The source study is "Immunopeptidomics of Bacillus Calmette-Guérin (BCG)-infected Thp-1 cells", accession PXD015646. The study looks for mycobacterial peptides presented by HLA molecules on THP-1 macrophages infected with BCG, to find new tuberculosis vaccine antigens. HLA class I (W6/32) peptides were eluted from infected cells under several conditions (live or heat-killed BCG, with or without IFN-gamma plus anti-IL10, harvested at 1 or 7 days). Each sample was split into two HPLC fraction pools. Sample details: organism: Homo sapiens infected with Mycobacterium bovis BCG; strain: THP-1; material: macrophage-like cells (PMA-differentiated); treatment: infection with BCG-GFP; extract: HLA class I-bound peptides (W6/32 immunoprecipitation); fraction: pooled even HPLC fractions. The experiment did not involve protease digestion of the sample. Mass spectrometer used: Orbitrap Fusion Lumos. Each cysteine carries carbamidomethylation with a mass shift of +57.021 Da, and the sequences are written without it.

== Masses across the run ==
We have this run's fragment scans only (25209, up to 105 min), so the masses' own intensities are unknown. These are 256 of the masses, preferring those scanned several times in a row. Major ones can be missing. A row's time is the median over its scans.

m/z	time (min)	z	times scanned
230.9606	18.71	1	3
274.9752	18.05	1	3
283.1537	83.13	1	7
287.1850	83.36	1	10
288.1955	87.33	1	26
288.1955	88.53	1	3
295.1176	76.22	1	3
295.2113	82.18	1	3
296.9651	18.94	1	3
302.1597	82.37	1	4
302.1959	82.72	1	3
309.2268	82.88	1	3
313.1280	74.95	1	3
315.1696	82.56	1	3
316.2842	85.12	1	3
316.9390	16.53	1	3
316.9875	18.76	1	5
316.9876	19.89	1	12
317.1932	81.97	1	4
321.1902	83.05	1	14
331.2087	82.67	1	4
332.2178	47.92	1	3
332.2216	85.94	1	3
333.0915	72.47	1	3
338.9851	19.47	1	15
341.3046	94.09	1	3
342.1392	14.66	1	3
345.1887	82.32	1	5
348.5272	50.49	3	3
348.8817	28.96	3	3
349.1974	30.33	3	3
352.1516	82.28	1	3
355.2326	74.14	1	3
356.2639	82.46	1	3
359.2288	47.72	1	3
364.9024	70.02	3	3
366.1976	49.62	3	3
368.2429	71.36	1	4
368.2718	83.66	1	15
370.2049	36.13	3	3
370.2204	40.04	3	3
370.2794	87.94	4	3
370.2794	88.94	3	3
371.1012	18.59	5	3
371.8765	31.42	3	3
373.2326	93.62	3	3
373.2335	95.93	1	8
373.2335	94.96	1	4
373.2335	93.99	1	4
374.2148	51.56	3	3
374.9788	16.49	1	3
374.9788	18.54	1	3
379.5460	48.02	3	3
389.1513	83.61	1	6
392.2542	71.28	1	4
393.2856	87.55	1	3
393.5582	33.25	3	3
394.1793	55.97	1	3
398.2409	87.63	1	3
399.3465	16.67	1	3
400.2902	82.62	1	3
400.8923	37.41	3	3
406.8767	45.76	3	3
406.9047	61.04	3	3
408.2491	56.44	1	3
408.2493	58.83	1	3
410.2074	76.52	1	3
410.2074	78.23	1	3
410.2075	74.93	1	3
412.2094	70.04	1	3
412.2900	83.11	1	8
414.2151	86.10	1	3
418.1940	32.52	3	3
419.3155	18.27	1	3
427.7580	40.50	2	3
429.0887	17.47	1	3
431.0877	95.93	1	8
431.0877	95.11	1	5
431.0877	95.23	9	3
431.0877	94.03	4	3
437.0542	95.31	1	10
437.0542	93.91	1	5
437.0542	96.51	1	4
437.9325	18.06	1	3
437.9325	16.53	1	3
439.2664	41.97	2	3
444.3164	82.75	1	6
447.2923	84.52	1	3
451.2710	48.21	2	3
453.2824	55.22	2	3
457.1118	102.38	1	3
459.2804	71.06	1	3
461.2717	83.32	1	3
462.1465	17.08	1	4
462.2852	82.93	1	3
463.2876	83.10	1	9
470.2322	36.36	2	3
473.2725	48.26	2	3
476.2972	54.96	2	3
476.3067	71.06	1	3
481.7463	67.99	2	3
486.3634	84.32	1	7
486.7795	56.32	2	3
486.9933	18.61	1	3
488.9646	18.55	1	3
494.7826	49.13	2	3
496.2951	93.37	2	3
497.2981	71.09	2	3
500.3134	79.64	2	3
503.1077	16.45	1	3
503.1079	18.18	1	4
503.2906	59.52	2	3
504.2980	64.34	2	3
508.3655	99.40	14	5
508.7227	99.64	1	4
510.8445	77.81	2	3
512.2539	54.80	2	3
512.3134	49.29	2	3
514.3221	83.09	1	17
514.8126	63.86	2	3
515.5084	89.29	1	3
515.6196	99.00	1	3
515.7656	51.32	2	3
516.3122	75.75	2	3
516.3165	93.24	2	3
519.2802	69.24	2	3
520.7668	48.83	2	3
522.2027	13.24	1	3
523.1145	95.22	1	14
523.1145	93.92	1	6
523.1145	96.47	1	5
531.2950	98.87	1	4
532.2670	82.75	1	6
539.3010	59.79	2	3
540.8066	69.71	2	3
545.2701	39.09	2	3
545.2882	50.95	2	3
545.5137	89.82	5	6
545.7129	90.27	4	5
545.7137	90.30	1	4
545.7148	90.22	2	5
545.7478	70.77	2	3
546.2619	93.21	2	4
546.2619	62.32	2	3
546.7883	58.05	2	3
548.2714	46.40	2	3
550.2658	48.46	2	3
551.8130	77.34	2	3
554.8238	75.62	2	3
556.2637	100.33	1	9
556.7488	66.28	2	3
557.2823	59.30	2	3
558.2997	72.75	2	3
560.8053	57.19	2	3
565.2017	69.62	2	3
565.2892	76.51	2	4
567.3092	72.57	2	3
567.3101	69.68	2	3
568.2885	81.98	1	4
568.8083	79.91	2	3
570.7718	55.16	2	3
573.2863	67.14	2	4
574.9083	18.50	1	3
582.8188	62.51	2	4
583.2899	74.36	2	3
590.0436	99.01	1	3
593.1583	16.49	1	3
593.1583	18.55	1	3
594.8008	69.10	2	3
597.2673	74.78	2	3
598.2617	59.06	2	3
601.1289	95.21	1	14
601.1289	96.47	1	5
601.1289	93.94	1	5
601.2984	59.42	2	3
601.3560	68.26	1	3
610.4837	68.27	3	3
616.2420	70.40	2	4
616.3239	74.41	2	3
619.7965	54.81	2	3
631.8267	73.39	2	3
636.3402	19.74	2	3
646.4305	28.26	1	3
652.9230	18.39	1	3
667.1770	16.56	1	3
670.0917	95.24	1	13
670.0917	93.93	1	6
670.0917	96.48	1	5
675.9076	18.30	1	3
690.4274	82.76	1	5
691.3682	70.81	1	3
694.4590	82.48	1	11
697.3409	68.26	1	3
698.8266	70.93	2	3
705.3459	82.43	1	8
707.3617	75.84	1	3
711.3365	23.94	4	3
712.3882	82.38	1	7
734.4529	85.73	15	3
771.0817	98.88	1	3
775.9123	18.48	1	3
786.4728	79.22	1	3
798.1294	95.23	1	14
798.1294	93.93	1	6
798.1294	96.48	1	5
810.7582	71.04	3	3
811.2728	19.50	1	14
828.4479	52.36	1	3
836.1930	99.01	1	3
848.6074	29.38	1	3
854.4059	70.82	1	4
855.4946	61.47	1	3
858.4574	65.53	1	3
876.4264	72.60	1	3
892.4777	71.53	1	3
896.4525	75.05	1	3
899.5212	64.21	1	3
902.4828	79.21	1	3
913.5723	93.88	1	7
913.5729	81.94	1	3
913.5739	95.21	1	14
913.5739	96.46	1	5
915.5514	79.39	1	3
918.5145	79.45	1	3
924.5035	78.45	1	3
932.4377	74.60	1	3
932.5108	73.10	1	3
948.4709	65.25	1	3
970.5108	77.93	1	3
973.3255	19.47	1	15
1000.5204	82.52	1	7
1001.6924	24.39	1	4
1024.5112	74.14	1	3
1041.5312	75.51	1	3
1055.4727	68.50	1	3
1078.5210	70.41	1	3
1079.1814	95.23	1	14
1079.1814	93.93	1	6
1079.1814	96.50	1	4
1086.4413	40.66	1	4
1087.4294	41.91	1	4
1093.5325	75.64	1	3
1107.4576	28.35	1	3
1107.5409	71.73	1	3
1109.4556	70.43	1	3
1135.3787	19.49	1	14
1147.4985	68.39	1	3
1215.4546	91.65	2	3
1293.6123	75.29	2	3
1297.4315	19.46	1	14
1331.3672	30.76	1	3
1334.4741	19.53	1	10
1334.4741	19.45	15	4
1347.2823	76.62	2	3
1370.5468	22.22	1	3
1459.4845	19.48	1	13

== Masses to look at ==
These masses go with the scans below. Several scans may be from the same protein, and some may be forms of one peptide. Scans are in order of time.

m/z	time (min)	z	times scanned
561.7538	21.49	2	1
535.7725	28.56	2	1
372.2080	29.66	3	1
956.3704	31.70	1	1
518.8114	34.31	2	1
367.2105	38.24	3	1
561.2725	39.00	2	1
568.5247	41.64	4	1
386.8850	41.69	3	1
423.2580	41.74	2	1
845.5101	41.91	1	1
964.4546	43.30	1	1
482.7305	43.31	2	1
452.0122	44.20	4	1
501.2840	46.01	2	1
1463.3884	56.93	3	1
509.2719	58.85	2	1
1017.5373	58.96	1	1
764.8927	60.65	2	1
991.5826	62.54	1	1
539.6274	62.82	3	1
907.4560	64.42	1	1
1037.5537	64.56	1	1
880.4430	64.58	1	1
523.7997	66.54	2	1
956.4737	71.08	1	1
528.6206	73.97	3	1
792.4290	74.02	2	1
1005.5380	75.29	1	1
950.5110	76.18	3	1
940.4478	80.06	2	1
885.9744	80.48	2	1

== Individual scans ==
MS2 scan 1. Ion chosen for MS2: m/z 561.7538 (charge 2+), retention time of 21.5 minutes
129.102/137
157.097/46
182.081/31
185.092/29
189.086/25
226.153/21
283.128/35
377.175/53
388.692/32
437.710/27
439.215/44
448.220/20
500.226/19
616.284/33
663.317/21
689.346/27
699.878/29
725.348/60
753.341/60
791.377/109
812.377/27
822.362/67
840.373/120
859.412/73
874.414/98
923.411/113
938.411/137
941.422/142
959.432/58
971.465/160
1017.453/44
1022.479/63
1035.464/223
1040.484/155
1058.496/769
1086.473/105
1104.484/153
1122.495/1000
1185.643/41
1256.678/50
Interpreted peaks: {"a2": 157.097, "y1": 182.081, "b2": 185.092, "y2": 283.128, "b6++": 377.175, "b5": 616.284, "y5": 663.317, "b6-CH4SO": 689.346, "a6": 725.348, "b6": 753.341, "y6": 791.377, "a7": 812.377, "b7-H2O": 822.362, "b7": 840.373, "y7-CH4SO": 874.414, "b8-H2O": 923.411, "y7": 938.411, "b8": 941.422, "y8-CH4SO": 971.465, "y8-H2O": 1017.453, "y8": 1035.464, "precursor": 1122.495}
Ranking: {"SPM[Oxidation]QRHSTY": "99%"}
From: Cytospin-B (SPECC1, Q5M775, Homo sapiens)

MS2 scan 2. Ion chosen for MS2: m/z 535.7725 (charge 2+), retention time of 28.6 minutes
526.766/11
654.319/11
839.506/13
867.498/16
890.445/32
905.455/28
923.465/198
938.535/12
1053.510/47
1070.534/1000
Interpreted peaks: {"precursor-H2O++": 526.766, "y6": 654.319, "y8-NH3": 890.445, "b8": 905.455, "precursor": 1070.534}
Ranking: {"YPRSGTSRF": "90%"}
From: Neuron navigator 3 (NAV3, Q8IVL0, Homo sapiens)

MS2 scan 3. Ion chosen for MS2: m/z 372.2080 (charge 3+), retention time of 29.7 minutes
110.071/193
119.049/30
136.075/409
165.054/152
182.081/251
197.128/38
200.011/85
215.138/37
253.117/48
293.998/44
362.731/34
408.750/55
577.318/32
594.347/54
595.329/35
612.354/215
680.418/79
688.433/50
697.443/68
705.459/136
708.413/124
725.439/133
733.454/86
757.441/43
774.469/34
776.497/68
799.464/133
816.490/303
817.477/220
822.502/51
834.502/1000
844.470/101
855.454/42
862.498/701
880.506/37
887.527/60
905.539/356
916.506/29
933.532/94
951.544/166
Interpreted peaks: {"imm(H)": 110.071, "imm(Y)": 136.075, "y1": 182.081, "a2": 215.138, "y2": 253.117, "b5-H2O": 594.347, "b5-NH3": 595.329, "b5": 612.354, "a6": 697.443, "b6-NH3": 708.413, "b6": 725.439, "a7": 834.502, "y7-NH3": 855.454, "b7": 862.498, "a8": 905.539, "b8-NH3": 916.506, "b8": 933.532}
Ranking: {"ELRGRLHAY": "98%"}
From: U6 snRNA-associated Sm-like protein LSm3 (LSM3, P62310, Homo sapiens)

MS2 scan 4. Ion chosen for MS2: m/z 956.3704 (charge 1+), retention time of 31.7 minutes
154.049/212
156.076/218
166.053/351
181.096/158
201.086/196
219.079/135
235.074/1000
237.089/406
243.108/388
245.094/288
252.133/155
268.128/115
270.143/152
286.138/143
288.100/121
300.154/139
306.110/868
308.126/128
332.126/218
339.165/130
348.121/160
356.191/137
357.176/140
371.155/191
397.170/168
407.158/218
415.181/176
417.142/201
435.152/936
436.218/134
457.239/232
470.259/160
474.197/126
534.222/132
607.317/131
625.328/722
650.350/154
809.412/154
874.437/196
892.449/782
Interpreted peaks: {"y1": 166.053, "y2-H2O": 219.079, "y2": 237.089, "a4": 407.158, "b4-H2O": 417.142, "b4": 435.152}
Ranking: {"TMSDDLGAM[Oxidation]": "80%", "something else": "20%"}
From: Membrane transport protein MMPL domain-containing protein (A5628_11080, A0A853LZI4, Mycobacterium colombiense), if the peptide is right

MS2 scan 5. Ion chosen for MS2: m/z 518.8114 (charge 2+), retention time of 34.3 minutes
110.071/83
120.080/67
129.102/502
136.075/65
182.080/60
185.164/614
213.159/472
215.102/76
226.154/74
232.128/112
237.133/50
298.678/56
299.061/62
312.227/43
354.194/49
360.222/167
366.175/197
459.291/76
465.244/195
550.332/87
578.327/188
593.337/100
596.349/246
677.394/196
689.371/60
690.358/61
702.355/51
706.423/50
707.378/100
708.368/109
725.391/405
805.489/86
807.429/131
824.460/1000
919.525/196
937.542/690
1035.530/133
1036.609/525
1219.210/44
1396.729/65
Interpreted peaks: {"imm(H)": 110.071, "a2": 185.164, "b2": 213.159, "y2-NH3": 215.102, "y2": 232.128, "HV internal": 237.133, "y5++": 298.678, "b3": 312.227, "y6-H2O++": 354.194, "y3": 360.222, "VEH internal": 366.175, "y4": 459.291, "VEHV internal": 465.244, "a5": 550.332, "b5": 578.327, "y5": 596.349, "b6": 677.394, "y6-H2O": 707.378, "y6-NH3": 708.368, "y6": 725.391, "b7": 805.489, "y7-NH3": 807.429, "y7": 824.460, "b8": 919.525, "y8": 937.542, "precursor": 1036.609}
Ranking: {"VLVEHVKNV": "99%"}
From: Bis(5'-adenosyl)-triphosphatase ENPP4 (ENPP4, Q9Y6X5, Homo sapiens)

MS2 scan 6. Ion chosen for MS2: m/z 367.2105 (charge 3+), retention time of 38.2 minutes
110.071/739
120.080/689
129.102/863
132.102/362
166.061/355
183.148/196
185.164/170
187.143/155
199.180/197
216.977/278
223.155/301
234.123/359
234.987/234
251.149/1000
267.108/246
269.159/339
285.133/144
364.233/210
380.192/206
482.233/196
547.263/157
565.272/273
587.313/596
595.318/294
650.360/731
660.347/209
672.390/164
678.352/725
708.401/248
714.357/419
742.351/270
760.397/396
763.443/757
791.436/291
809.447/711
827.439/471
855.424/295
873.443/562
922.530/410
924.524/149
Interpreted peaks: {"imm(H)": 110.071, "y1": 132.102, "a2": 199.180, "b3": 364.233, "y6-CH4SO": 672.390, "b6": 708.401, "b7-CH4SO": 791.436, "y7-CH4SO": 809.447, "a7": 827.439, "b7": 855.424, "y7": 873.443, "y8-CH4SO": 922.530}
Ranking: {"ILHESKM[Oxidation]LL": "95%"}
From: Conserved oligomeric Golgi complex subunit 1 (COG1, Q8WTW3, Homo sapiens)

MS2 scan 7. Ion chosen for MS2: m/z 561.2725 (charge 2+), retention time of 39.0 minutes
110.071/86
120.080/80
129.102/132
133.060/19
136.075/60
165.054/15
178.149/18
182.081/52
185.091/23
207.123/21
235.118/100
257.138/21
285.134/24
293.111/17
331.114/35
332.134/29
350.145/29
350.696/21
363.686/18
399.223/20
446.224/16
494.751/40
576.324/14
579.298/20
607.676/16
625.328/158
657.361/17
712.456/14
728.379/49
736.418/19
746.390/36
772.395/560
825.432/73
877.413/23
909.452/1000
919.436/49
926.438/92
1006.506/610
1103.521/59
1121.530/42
Interpreted peaks: {"imm(H)": 110.071, "imm(Y)": 136.075, "y1": 182.081, "a2": 185.091, "PH-CO internal": 207.123, "PH internal": 235.118, "b3-H2O": 332.134, "b3": 350.145, "y7-H2O++": 446.224, "y8-H2O++": 494.751, "y6": 772.395, "y7": 909.452, "y8": 1006.506, "precursor": 1121.530}
Ranking: {"DPHDPHKIY": "90%"}
From: Interferon regulatory factor 3 (IRF3, Q14653, Homo sapiens)

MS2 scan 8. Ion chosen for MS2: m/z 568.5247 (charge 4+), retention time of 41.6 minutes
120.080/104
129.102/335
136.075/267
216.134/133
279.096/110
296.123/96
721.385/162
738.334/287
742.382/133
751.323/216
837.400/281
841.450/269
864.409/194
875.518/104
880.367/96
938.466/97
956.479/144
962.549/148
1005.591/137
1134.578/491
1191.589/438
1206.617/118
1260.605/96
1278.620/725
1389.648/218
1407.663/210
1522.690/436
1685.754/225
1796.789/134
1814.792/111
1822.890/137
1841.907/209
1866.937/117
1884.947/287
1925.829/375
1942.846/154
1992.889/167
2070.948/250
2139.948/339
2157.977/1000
Interpreted peaks: -
Ranking: unidentified

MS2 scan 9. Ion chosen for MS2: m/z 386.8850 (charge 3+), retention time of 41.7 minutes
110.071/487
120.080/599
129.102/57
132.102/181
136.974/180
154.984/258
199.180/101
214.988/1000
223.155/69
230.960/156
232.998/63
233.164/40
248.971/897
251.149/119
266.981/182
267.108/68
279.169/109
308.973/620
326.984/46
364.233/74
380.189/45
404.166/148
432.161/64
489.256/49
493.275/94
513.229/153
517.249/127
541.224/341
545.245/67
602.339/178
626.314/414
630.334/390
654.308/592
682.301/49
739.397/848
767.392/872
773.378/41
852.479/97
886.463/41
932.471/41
Interpreted peaks: {"imm(H)": 110.071, "imm(F)": 120.080, "y1": 132.102, "a2": 199.180, "y2": 279.169, "b3": 364.233, "LHE internal": 380.189, "HEH internal": 404.166, "b4": 493.275, "LHEH internal": 517.249, "HEHH internal": 541.224, "a5": 602.339, "b5": 630.334, "a6": 739.397, "b6": 767.392, "y7": 932.471}
Ranking: {"ILHEHHIFL": "99%"}
From: Hepatocyte growth factor receptor (MET, P08581, Homo sapiens)

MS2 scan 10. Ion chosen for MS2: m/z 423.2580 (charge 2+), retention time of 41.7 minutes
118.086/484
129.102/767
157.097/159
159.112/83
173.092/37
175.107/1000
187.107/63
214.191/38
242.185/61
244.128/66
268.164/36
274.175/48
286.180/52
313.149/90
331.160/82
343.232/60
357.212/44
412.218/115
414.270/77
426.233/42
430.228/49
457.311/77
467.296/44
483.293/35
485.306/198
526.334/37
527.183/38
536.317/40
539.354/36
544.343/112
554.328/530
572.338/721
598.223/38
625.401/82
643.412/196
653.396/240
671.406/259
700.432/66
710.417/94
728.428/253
Interpreted peaks: {"y1": 118.086, "y2-H2O": 157.097, "SV-CO internal": 159.112, "TA internal": 173.092, "y2": 175.107, "SV internal": 187.107, "a2": 214.191, "b2": 242.185, "TAA internal": 244.128, "y3": 274.175, "TAAS internal": 331.160, "b3": 343.232, "LTAA internal": 357.212, "b4": 414.270, "a5": 457.311, "b5-H2O": 467.296, "b5": 485.306, "a6": 544.343, "b6-H2O": 554.328, "b6": 572.338, "a7": 643.412, "b7-H2O": 653.396, "b7": 671.406, "a8": 700.432, "b8-H2O": 710.417, "b8": 728.428}
Ranking: {"KLTAASVGV": "99%"}
From: Superoxide dismutase [Mn], mitochondrial (SOD2, P04179, Homo sapiens)

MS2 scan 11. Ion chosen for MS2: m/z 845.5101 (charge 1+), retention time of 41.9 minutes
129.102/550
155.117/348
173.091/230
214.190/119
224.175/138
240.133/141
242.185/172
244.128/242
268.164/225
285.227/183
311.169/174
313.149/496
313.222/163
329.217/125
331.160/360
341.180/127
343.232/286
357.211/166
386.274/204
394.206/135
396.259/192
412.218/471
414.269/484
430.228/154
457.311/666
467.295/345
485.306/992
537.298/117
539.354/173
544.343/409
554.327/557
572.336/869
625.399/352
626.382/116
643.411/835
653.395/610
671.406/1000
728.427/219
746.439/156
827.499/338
Same neutral mass as scan 10, at another charge and at about the same time. Shared peaks include scan 10's b2, b3, b4, b5, b6, b7 and b8.
Interpreted peaks: {"TA internal": 173.091, "a2": 214.190, "b2": 242.185, "TAA internal": 244.128, "TAAS internal": 331.160, "b3": 343.232, "LTAA internal": 357.211, "a4": 386.274, "b4-H2O": 396.259, "b4": 414.269, "a5": 457.311, "b5-H2O": 467.295, "b5": 485.306, "a6": 544.343, "b6-H2O": 554.327, "b6": 572.336, "a7": 643.411, "b7-H2O": 653.395, "b7": 671.406, "b8": 728.427, "precursor-H2O": 827.499}
Ranking: {"KLTAASVGV": "99%"}
From: Superoxide dismutase [Mn], mitochondrial (SOD2, P04179, Homo sapiens)

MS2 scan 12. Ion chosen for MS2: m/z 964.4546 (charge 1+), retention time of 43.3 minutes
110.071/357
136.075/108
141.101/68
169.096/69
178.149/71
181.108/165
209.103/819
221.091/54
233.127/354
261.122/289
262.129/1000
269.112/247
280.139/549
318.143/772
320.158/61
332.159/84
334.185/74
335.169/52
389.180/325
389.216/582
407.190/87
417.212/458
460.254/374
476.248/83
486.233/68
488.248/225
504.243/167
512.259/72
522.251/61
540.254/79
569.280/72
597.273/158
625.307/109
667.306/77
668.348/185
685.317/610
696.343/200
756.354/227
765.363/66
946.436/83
Interpreted peaks: {"imm(H)": 110.071, "imm(Y)": 136.075, "AP-CO internal": 141.101, "AP internal": 169.096, "a2": 181.108, "b2": 209.103, "YG internal": 221.091, "PY-CO internal": 233.127, "PY internal": 261.122, "y2": 269.112, "b3": 280.139, "PYG internal": 318.143, "YGV internal": 320.158, "APY internal": 332.159, "APYG internal": 389.180, "y4-H2O": 407.190, "PYGV internal": 417.212, "PYGVS internal": 504.243, "a5": 512.259, "b5": 540.254, "a6": 569.280, "b6": 597.273, "y6-H2O": 667.306, "a7": 668.348, "y6": 685.317, "b7": 696.343, "y7": 756.354, "b8-H2O": 765.363, "precursor-H2O": 946.436}
Ranking: {"HAAPYGVSY": "99%"}
From: BAH and coiled-coil domain-containing protein 1 (BAHCC1, Q9P281, Homo sapiens)

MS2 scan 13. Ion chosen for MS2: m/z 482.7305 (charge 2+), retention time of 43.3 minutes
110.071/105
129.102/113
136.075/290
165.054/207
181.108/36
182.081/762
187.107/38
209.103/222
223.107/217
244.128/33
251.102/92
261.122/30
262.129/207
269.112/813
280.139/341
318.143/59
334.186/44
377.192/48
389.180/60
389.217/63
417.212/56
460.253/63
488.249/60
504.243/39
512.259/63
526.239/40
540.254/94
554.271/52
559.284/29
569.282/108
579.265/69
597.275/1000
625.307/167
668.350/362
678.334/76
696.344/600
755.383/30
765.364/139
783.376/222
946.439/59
Same neutral mass as scan 12, at another charge and at about the same time. Shared peaks include scan 12's b2, b3, b5, b6, b7 and y2.
Interpreted peaks: {"imm(H)": 110.071, "imm(Y)": 136.075, "a2": 181.108, "y1": 182.081, "VS internal": 187.107, "b2": 209.103, "GVS internal": 244.128, "y2-H2O": 251.102, "PY internal": 261.122, "b3-H2O": 262.129, "y2": 269.112, "b3": 280.139, "PYG internal": 318.143, "b4": 377.192, "APYG internal": 389.180, "PYGV internal": 417.212, "PYGVS internal": 504.243, "a5": 512.259, "b5": 540.254, "a6": 569.282, "b6-H2O": 579.265, "b6": 597.275, "a7": 668.350, "b7-H2O": 678.334, "b7": 696.344, "a8": 755.383, "b8-H2O": 765.364, "b8": 783.376}
Ranking: {"HAAPYGVSY": "99%"}
From: BAH and coiled-coil domain-containing protein 1 (BAHCC1, Q9P281, Homo sapiens)

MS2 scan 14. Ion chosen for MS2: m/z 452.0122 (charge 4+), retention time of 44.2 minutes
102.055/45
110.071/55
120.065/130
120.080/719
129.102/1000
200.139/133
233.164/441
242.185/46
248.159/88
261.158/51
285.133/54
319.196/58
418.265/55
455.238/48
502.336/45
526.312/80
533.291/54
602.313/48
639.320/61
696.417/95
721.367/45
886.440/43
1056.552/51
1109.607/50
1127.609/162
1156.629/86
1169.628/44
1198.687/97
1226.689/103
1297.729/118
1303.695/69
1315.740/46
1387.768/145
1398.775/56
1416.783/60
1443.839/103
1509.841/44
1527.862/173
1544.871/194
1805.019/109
Interpreted peaks: {"y1-H2O": 102.055, "imm(H)": 110.071, "y1": 120.065, "imm(F)": 120.080, "AK internal": 200.139, "a2": 233.164, "IK internal": 242.185, "y2": 248.159, "b2": 261.158, "FH internal": 285.133, "y3": 319.196, "y4": 418.265, "IFHG internal": 455.238, "b4": 502.336, "KIFH internal": 526.312, "y5": 533.291, "y7": 721.367, "y11": 1156.629, "y12": 1303.695, "b12": 1387.768, "y13-H2O": 1398.775, "y13": 1416.783, "y14": 1544.871, "precursor": 1805.019}
Ranking: {"FIKIFHGLKSTDVAKT": "99%"}
From: Plastin-2 (LCP1, P13796, Homo sapiens)

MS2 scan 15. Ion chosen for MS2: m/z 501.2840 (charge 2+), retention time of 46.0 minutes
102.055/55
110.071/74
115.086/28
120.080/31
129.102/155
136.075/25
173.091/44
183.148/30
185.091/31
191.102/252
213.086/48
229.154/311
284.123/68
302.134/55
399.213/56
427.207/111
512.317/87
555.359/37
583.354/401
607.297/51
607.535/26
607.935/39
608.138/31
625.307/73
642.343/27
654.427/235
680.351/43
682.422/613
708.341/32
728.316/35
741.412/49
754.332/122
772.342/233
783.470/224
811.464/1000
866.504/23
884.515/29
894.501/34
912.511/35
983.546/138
Interpreted peaks: {"imm(E)": 102.055, "y2-H2O": 173.091, "y2": 191.102, "y3-H2O": 302.134, "b4": 512.317, "a5": 555.359, "b5": 583.354, "a6": 654.427, "b6": 682.422, "a7": 783.470, "b7": 811.464, "a8": 884.515, "b8-H2O": 894.501, "b8": 912.511}
Ranking: {"RLIEAVETA": "95%"}
From: Alanine--tRNA ligase, mitochondrial (AARS2, Q5JTZ9, Homo sapiens)

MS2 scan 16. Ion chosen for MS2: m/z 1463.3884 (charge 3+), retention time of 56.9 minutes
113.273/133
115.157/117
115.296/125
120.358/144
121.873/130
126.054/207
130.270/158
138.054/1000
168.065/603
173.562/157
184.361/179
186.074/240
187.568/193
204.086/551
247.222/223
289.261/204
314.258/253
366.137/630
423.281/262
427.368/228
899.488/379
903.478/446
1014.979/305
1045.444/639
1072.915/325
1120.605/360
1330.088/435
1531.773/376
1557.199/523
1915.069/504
Interpreted peaks: -
Ranking: no reliable match

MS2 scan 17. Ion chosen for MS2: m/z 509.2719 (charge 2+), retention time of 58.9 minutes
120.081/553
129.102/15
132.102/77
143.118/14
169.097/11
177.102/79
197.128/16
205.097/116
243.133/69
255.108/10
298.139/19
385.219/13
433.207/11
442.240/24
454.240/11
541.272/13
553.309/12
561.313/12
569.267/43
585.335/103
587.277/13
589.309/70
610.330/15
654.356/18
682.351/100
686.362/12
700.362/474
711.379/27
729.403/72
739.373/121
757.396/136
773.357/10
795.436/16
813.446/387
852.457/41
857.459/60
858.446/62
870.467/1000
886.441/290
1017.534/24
Interpreted peaks: {"imm(F)": 120.081, "y1": 132.102, "PA internal": 169.097, "a2": 177.102, "b2": 205.097, "y2-H2O": 243.133, "PAE internal": 298.139, "IDR internal": 385.219, "b4": 433.207, "GIDR internal": 442.240, "RPAE internal": 454.240, "a5": 561.313, "y5": 585.335, "b5": 589.309, "y6-H2O": 682.351, "b6": 686.362, "y6": 700.362, "a7": 729.403, "b7": 757.396, "y7-H2O": 795.436, "y7": 813.446, "y8-H2O": 852.457, "a8": 858.446, "y8": 870.467, "b8": 886.441, "precursor": 1017.534}
Ranking: {"FGIDRPAEL": "99%"}
From: SURP and G-patch domain-containing protein 1 (SUGP1, Q8IWZ8, Homo sapiens)

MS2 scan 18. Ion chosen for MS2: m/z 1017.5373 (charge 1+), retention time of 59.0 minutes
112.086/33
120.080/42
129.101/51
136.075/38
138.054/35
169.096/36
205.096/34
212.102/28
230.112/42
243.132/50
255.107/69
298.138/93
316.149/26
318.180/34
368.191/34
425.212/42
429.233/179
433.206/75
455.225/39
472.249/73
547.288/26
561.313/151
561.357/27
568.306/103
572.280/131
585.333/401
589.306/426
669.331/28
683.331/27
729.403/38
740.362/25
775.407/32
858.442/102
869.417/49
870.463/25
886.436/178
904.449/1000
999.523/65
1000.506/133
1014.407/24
Same neutral mass as scan 17, at another charge and at about the same time. Recurring here: scan 17's b2, b4, b5, b8, y5 and y8.
Interpreted peaks: {"imm(R-NH3)": 112.086, "imm(F)": 120.080, "PA internal": 169.096, "b2": 205.096, "y2-H2O": 243.132, "PAE internal": 298.138, "b3": 318.180, "y4": 429.233, "b4": 433.206, "a5": 561.313, "y5-NH3": 568.306, "b5-NH3": 572.280, "y5": 585.333, "b5": 589.306, "b6-NH3": 669.331, "y6-NH3": 683.331, "b7-NH3": 740.362, "a8": 858.442, "b8-NH3": 869.417, "y8": 870.463, "b8": 886.436, "precursor-H2O": 999.523, "precursor-NH3": 1000.506}
Ranking: {"FGIDRPAEL": "99%"}
From: SURP and G-patch domain-containing protein 1 (SUGP1, Q8IWZ8, Homo sapiens)

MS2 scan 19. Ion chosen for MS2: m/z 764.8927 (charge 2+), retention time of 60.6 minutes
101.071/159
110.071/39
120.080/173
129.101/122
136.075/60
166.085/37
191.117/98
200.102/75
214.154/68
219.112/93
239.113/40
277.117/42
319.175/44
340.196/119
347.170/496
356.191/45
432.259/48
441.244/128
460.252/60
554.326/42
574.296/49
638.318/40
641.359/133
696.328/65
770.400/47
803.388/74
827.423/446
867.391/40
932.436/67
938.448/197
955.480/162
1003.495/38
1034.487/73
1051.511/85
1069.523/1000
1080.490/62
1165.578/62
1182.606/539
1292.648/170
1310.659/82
Interpreted peaks: {"imm(Q)": 101.071, "imm(H)": 110.071, "imm(F)": 120.080, "a2": 191.117, "AQ internal": 200.102, "b2": 219.112, "TH internal": 239.113, "a3": 319.175, "y3": 340.196, "b3": 347.170, "QIN internal": 356.191, "a4": 432.259, "y4": 441.244, "b4": 460.252, "y5": 554.326, "b5": 574.296, "y6": 641.359, "y7": 770.400, "y8": 827.423, "y9-NH3": 938.448, "y9": 955.480, "y10-H2O": 1051.511, "y10": 1069.523, "y11-NH3": 1165.578, "y11": 1182.606, "y12-H2O": 1292.648, "y12": 1310.659}
Ranking: {"FAQINQGESITHAL": "99%"}
From: Adenylyl cyclase-associated protein 1 (CAP1, Q01518, Homo sapiens)

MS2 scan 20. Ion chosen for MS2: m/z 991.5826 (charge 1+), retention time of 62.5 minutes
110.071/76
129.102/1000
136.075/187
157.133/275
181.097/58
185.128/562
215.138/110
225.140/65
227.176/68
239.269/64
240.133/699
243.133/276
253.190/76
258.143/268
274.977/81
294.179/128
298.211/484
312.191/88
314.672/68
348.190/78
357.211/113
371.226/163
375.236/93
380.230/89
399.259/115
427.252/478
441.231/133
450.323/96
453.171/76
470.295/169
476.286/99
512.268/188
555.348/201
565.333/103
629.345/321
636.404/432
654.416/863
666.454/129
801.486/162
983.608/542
Interpreted peaks: {"a2": 157.133, "b2": 185.128, "b3": 298.211, "VFT internal": 348.190, "EKV internal": 357.211, "LEK internal": 371.226, "KVF internal": 375.236, "a4": 399.259, "b4": 427.252, "LEKV internal": 470.295, "KVFT internal": 476.286, "b5": 555.348, "y5": 565.333, "b6-H2O": 636.404, "b6": 654.416, "b7": 801.486}
Ranking: {"AILEKVFTA": "99%"}
From: Ceramide synthase 6 (CERS6, Q6ZMG9, Homo sapiens)

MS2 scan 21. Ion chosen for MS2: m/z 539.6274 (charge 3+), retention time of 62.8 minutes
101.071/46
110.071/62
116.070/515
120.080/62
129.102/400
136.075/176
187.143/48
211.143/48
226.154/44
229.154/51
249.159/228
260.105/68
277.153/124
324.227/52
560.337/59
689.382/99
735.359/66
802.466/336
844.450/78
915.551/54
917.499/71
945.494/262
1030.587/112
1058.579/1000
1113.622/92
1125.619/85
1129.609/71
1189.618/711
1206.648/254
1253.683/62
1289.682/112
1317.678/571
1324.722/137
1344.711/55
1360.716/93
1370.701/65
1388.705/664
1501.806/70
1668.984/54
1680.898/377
Interpreted peaks: {"imm(Q)": 101.071, "y1": 116.070, "y2-H2O": 211.143, "y2": 229.154, "MQ internal": 260.105, "PLL internal": 324.227, "b6": 735.359, "a8": 917.499, "b8": 945.494, "a9": 1030.587, "b9": 1058.579, "b10-CH4SO": 1125.619, "b10": 1189.618, "b11-CH4SO": 1253.683, "a11": 1289.682, "b11": 1317.678, "b12-CH4SO": 1324.722, "a12": 1360.716, "b12-H2O": 1370.701, "b12": 1388.705, "b13": 1501.806}
Ranking: {"KMRM[Oxidation]ATPLLMQALP": "55%", "KM[Oxidation]RMATPLLMQALP": "45%"}
From: HLA class II histocompatibility antigen gamma chain (CD74, P04233, Homo sapiens)

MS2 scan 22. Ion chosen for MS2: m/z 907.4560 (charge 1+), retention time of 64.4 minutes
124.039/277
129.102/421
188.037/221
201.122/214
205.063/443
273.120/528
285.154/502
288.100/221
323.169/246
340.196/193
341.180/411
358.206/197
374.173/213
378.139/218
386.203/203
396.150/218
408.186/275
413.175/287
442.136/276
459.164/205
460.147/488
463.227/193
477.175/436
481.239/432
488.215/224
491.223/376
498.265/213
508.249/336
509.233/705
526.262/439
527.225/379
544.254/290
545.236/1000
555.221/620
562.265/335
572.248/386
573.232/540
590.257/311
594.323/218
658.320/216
Interpreted peaks: {"b2": 205.063, "TNG internal": 273.120, "NGI internal": 285.154, "TNGI internal": 386.203, "b5-CH4SO": 413.175, "b5-H2O": 459.164, "b5-NH3": 460.147, "b5": 477.175, "b6-CH4SO": 526.262, "a6": 562.265, "b6-H2O": 572.248, "b6-NH3": 573.232, "b6": 590.257}
Ranking: {"GM[Oxidation]TNGILSV": "90%"}
From: U3 small nucleolar RNA-associated protein 15 homolog (UTP15, Q8TED0, Homo sapiens)

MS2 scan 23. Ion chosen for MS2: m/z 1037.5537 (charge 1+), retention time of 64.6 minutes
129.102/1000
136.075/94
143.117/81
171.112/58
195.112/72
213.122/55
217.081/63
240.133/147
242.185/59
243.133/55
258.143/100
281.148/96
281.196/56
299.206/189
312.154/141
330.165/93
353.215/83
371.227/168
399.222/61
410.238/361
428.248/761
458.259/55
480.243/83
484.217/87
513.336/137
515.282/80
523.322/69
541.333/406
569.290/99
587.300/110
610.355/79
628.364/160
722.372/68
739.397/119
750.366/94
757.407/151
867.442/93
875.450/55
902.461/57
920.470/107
Interpreted peaks: {"imm(Y)": 136.075, "a2": 143.117, "b2": 171.112, "SE internal": 217.081, "KE-H2O internal": 240.133, "LK internal": 242.185, "EL internal": 243.133, "KE internal": 258.143, "y2": 281.148, "b3": 299.206, "ELS-H2O internal": 312.154, "ELS internal": 330.165, "LKE-H2O internal": 353.215, "LKE internal": 371.227, "b4-H2O": 410.238, "b4": 428.248, "KELS internal": 458.259, "a5": 513.336, "b5-H2O": 523.322, "b5": 541.333, "b6-H2O": 610.355, "b6": 628.364, "b7-H2O": 739.397, "b7": 757.407, "y7": 867.442, "b8-H2O": 902.461, "b8": 920.470}
Ranking: {"GLKELSEYV": "99%"}
From: eIF5-mimic protein 2 (BZW1, Q7L1Q6, Homo sapiens)

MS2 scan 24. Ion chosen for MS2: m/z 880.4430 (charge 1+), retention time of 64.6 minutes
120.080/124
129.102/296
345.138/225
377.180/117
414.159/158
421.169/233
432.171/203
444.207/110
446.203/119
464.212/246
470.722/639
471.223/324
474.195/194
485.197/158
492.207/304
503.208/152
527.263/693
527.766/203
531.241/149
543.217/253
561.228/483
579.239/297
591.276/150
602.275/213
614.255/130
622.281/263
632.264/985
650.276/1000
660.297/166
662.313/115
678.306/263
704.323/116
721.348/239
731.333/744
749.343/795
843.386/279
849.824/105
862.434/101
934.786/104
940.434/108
Interpreted peaks: {"imm(F)": 120.080, "b4": 377.180, "AFDS internal": 421.169, "a5": 464.212, "b5-H2O": 474.195, "b5": 492.207, "b6-H2O": 561.228, "b6": 579.239, "a7": 622.281, "b7-H2O": 632.264, "b7": 650.276, "a8": 721.348, "b8-H2O": 731.333, "b8": 749.343, "precursor-H2O": 862.434}
Ranking: {"SAAFDSAVL": "75%", "FASDASAVI": "15%"}

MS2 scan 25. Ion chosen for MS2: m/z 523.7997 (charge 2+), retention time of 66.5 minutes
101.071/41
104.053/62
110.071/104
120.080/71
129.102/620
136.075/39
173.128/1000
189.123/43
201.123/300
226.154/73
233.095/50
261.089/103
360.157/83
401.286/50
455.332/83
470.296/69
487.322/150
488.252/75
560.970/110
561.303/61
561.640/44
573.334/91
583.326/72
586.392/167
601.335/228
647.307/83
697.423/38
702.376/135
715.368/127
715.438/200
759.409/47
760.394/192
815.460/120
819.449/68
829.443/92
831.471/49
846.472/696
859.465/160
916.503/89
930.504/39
Interpreted peaks: {"imm(M)": 104.053, "a2": 173.128, "b2": 201.123, "ME-CO internal": 233.095, "ME internal": 261.089, "VME internal": 360.157, "y4-NH3": 470.296, "y4": 487.322, "MEVK internal": 488.252, "y5": 586.392, "y6-H2O": 697.423, "y6": 715.438, "y7-NH3": 829.443, "y7": 846.472}
Ranking: {"TVMEVKLNL": "99%"}
From: pre-mRNA 3' end processing protein WDR33 (WDR33, Q9C0J8, Homo sapiens)

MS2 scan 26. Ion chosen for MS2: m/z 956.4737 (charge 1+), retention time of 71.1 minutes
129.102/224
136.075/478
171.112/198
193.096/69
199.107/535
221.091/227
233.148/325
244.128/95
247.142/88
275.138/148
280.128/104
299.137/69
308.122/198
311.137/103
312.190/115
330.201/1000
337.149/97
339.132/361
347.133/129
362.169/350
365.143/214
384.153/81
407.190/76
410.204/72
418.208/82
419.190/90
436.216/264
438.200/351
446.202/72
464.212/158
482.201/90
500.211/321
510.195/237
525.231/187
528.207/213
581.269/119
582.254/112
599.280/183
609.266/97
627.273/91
Interpreted peaks: {"imm(Y)": 136.075, "a2": 193.096, "b2": 221.091, "y2": 233.148, "GVS internal": 244.128, "SGY internal": 308.122, "y3-H2O": 312.190, "y3": 330.201, "YPT internal": 362.169, "b4": 407.190, "GYPT internal": 419.190, "a5": 436.216, "b5-H2O": 446.202, "b5": 464.212, "a6": 599.280, "b6-H2O": 609.266, "b6": 627.273}
Ranking: {"YGVSGYPTL": "99%"}
From: Protein disulfide-isomerase A3 (PDIA3, P30101, Homo sapiens)

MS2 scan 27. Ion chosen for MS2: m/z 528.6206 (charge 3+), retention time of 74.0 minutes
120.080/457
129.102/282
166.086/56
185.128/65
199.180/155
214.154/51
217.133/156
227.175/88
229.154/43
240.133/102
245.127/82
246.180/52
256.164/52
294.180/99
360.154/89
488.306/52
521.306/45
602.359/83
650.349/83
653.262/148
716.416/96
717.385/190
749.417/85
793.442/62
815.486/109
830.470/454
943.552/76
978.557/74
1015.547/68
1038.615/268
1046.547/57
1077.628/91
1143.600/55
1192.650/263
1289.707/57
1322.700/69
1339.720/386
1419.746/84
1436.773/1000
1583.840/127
Interpreted peaks: {"imm(F)": 120.080, "y1": 166.086, "a2": 217.133, "b2": 245.127, "y2": 294.180, "PFD internal": 360.154, "y4": 521.306, "y5": 650.349, "y6": 749.417, "y8": 978.557, "y9": 1077.628, "y10": 1192.650, "y11-NH3": 1322.700, "y11": 1339.720, "y12-NH3": 1419.746, "y12": 1436.773, "precursor": 1583.840}
Ranking: {"FPFDVTKVEVQKF": "99%"}
From: RNA-binding protein 12B (RBM12B, Q8IXT5, Homo sapiens)

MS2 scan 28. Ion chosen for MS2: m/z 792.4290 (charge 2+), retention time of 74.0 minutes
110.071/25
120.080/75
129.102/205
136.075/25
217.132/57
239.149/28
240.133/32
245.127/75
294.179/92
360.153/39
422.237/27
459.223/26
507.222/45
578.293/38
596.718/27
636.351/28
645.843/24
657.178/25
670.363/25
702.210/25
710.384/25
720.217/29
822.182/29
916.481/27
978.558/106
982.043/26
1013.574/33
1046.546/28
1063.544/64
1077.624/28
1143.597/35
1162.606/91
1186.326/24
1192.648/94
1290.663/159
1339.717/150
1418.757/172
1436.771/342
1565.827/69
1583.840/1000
The same neutral mass as scan 27, in a different charge state and at about the same time. The peaks in common include that scan's b2, y2, y8, y9, y10, y11 and y12.
Interpreted peaks: {"imm(F)": 120.080, "a2": 217.132, "b2": 245.127, "y2": 294.179, "PFD internal": 360.153, "y3": 422.237, "PFDV internal": 459.223, "b4": 507.222, "b11++": 645.843, "y11++": 670.363, "y12-NH3++": 710.384, "b8-H2O": 916.481, "y8": 978.558, "b9": 1063.544, "y9": 1077.624, "b10": 1162.606, "y10": 1192.648, "b11": 1290.663, "y11": 1339.717, "b12": 1418.757, "y12": 1436.771, "precursor": 1583.840}
Ranking: {"FPFDVTKVEVQKF": "99%"}
From: RNA-binding protein 12B (RBM12B, Q8IXT5, Homo sapiens)

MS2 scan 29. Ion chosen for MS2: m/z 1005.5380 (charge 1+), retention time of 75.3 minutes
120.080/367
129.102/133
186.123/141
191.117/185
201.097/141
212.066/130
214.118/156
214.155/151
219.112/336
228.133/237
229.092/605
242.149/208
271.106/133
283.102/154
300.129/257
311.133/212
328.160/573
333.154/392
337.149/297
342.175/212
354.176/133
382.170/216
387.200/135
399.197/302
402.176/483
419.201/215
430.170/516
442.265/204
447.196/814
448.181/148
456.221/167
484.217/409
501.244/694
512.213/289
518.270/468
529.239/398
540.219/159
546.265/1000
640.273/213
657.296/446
Interpreted peaks: {"imm(F)": 120.080, "a2": 191.117, "b2": 219.112, "ANN internal": 300.129, "NNV internal": 328.160, "b3": 333.154, "NVQ internal": 342.175, "ANNV internal": 399.197, "a4": 419.201, "b4-NH3": 430.170, "y4-H2O": 442.265, "b4": 447.196, "NNVQ internal": 456.221, "a5": 518.270, "b5-NH3": 529.239, "b5": 546.265, "b6-NH3": 657.296}
Ranking: {"FANNVQLSL": "95%"}
From: Insulin-induced gene 1 protein (INSIG1, O15503, Homo sapiens)

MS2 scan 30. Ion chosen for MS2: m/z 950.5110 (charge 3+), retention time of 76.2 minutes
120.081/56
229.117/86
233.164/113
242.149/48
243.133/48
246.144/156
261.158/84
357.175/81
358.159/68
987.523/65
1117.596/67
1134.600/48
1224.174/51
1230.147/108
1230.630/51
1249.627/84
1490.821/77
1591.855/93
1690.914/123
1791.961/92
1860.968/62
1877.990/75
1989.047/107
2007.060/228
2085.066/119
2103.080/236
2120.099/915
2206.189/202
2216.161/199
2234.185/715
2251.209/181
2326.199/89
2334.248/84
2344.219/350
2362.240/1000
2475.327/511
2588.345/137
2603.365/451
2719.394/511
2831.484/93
Interpreted peaks: {"imm(F)": 120.081, "y2-NH3": 229.117, "a2": 233.164, "LQ internal": 242.149, "LE internal": 243.133, "y2": 246.144, "b2": 261.158, "y3-H2O": 357.175, "y3-NH3": 358.159, "b19++": 1117.596, "b9": 1134.600, "b10": 1249.627, "b13": 1591.855, "b14": 1690.914, "b15": 1791.961, "b17-H2O": 1989.047, "b17": 2007.060, "b18-H2O": 2103.080, "a19": 2206.189, "b19-H2O": 2216.161, "b19": 2234.185, "a20": 2334.248, "b20-H2O": 2344.219, "b20": 2362.240, "b21": 2475.327}
Ranking: {"FLYQQQGRLDKLTVTSQNLQLENL": "99%"}
From: HLA class II histocompatibility antigen gamma chain (CD74, P04233, Homo sapiens)

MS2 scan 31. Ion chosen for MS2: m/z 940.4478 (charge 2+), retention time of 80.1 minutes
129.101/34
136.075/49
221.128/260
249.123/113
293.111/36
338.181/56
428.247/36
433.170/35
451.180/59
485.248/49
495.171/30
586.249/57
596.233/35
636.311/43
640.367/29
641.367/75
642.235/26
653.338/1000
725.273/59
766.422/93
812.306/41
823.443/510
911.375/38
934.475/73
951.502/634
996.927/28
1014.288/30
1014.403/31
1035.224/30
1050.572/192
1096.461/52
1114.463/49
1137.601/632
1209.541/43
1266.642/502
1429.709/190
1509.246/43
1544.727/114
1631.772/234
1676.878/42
Interpreted peaks: {"imm(Y)": 136.075, "a2": 221.128, "b2": 249.123, "YE internal": 293.111, "y2": 338.181, "b4-H2O": 433.170, "b4": 451.180, "y3": 485.248, "SDYE internal": 495.171, "b5-H2O": 596.233, "y5-NH3": 636.311, "y5": 653.338, "b6-H2O": 725.273, "y6": 766.422, "b7-H2O": 812.306, "y7": 823.443, "b8-H2O": 911.375, "y8-NH3": 934.475, "y8": 951.502, "y9": 1050.572, "b10-H2O": 1096.461, "b10": 1114.463, "y10": 1137.601, "b11-H2O": 1209.541, "y11": 1266.642, "y12": 1429.709, "y13": 1544.727, "y14": 1631.772}
Ranking: {"TFSDYESVQGLPAFRY": "99%"}
From: Lysosome membrane protein 2 (SCARB2, Q14108, Homo sapiens)

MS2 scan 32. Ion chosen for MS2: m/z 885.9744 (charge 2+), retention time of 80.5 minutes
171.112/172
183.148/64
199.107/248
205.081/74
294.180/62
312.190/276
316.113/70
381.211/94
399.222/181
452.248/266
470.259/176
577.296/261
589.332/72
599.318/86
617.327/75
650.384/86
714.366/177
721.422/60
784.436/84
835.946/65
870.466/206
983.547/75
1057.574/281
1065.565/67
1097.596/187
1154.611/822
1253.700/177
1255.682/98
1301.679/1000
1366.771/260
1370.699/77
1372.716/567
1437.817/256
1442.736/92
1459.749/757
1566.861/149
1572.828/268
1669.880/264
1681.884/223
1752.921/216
Interpreted peaks: {"a2": 171.112, "b2": 199.107, "y2": 205.081, "b3-H2O": 294.180, "b3": 312.190, "y3-H2O": 316.113, "b4-H2O": 381.211, "b4": 399.222, "b5-H2O": 452.248, "b5": 470.259, "a6": 589.332, "b6-H2O": 599.318, "b6": 617.327, "y7": 714.366, "y8": 870.466, "y9": 983.547, "b10": 1057.574, "y10": 1097.596, "b12": 1253.700, "y12": 1301.679, "b13": 1366.771, "y13": 1372.716, "b14": 1437.817, "y14": 1459.749, "b15": 1566.861, "y15": 1572.828, "y16": 1669.880, "b16": 1681.884}
Ranking: {"TPLSAFGNLRPVLAEDA": "99%"}
From: Integrin alpha-M (ITGAM, P11215, Homo sapiens)

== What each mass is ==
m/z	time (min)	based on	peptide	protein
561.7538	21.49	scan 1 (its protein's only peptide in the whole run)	SPM[Oxidation]QRHSTY	SPECC1 (rests on one peptide)
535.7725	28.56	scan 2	YPRSGTSRF	NAV3
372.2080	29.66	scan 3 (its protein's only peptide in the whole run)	ELRGRLHAY	LSM3 (rests on one peptide)
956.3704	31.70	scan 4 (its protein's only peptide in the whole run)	TMSDDLGAM[Oxidation] (uncertain)	Membrane transport protein MMPL domain-containing protein (A0A853LZI4), if the peptide is right (rests on one peptide)
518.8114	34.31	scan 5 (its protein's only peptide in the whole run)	VLVEHVKNV	ENPP4 (rests on one peptide)
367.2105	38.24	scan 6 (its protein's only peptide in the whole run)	ILHESKM[Oxidation]LL	COG1 (rests on one peptide)
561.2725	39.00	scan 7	DPHDPHKIY	IRF3
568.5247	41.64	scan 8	unlabelled	-
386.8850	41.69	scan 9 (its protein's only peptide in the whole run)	ILHEHHIFL	MET (rests on one peptide)
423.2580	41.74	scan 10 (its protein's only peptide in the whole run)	KLTAASVGV	SOD2 (rests on one peptide)
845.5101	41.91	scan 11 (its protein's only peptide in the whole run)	KLTAASVGV	SOD2 (rests on one peptide)
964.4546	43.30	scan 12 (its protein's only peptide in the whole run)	HAAPYGVSY	BAHCC1 (rests on one peptide)
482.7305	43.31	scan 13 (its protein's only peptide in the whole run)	HAAPYGVSY	BAHCC1 (rests on one peptide)
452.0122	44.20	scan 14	FIKIFHGLKSTDVAKT	LCP1
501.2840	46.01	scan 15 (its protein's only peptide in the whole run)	RLIEAVETA	AARS2 (rests on one peptide)
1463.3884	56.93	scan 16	unlabelled	-
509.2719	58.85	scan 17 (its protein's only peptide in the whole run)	FGIDRPAEL	SUGP1 (rests on one peptide)
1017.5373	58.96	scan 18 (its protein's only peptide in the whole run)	FGIDRPAEL	SUGP1 (rests on one peptide)
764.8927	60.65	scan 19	FAQINQGESITHAL	CAP1
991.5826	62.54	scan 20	AILEKVFTA	CERS6
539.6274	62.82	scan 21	KMRM[Oxidation]ATPLLMQALP (site uncertain)	CD74
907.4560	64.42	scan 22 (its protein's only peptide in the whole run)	GM[Oxidation]TNGILSV	UTP15 (rests on one peptide)
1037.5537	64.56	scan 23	GLKELSEYV	BZW1
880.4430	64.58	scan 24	SAAFDSAVL (uncertain)	-
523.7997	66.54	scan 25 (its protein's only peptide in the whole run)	TVMEVKLNL	WDR33 (rests on one peptide)
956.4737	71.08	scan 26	YGVSGYPTL	PDIA3
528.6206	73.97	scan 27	FPFDVTKVEVQKF	RBM12B
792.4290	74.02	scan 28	FPFDVTKVEVQKF	RBM12B
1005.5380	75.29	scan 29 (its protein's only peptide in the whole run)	FANNVQLSL	INSIG1 (rests on one peptide)
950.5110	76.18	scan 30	FLYQQQGRLDKLTVTSQNLQLENL	CD74
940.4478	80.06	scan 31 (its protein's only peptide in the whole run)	TFSDYESVQGLPAFRY	SCARB2 (rests on one peptide)
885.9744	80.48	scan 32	TPLSAFGNLRPVLAEDA	ITGAM

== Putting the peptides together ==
- Scans 21 and 30: 2 peptides of HLA class II histocompatibility antigen gamma chain (CD74, P04233, Homo sapiens). These scans cover residues 70-93 and 106-119 of its 296 residues.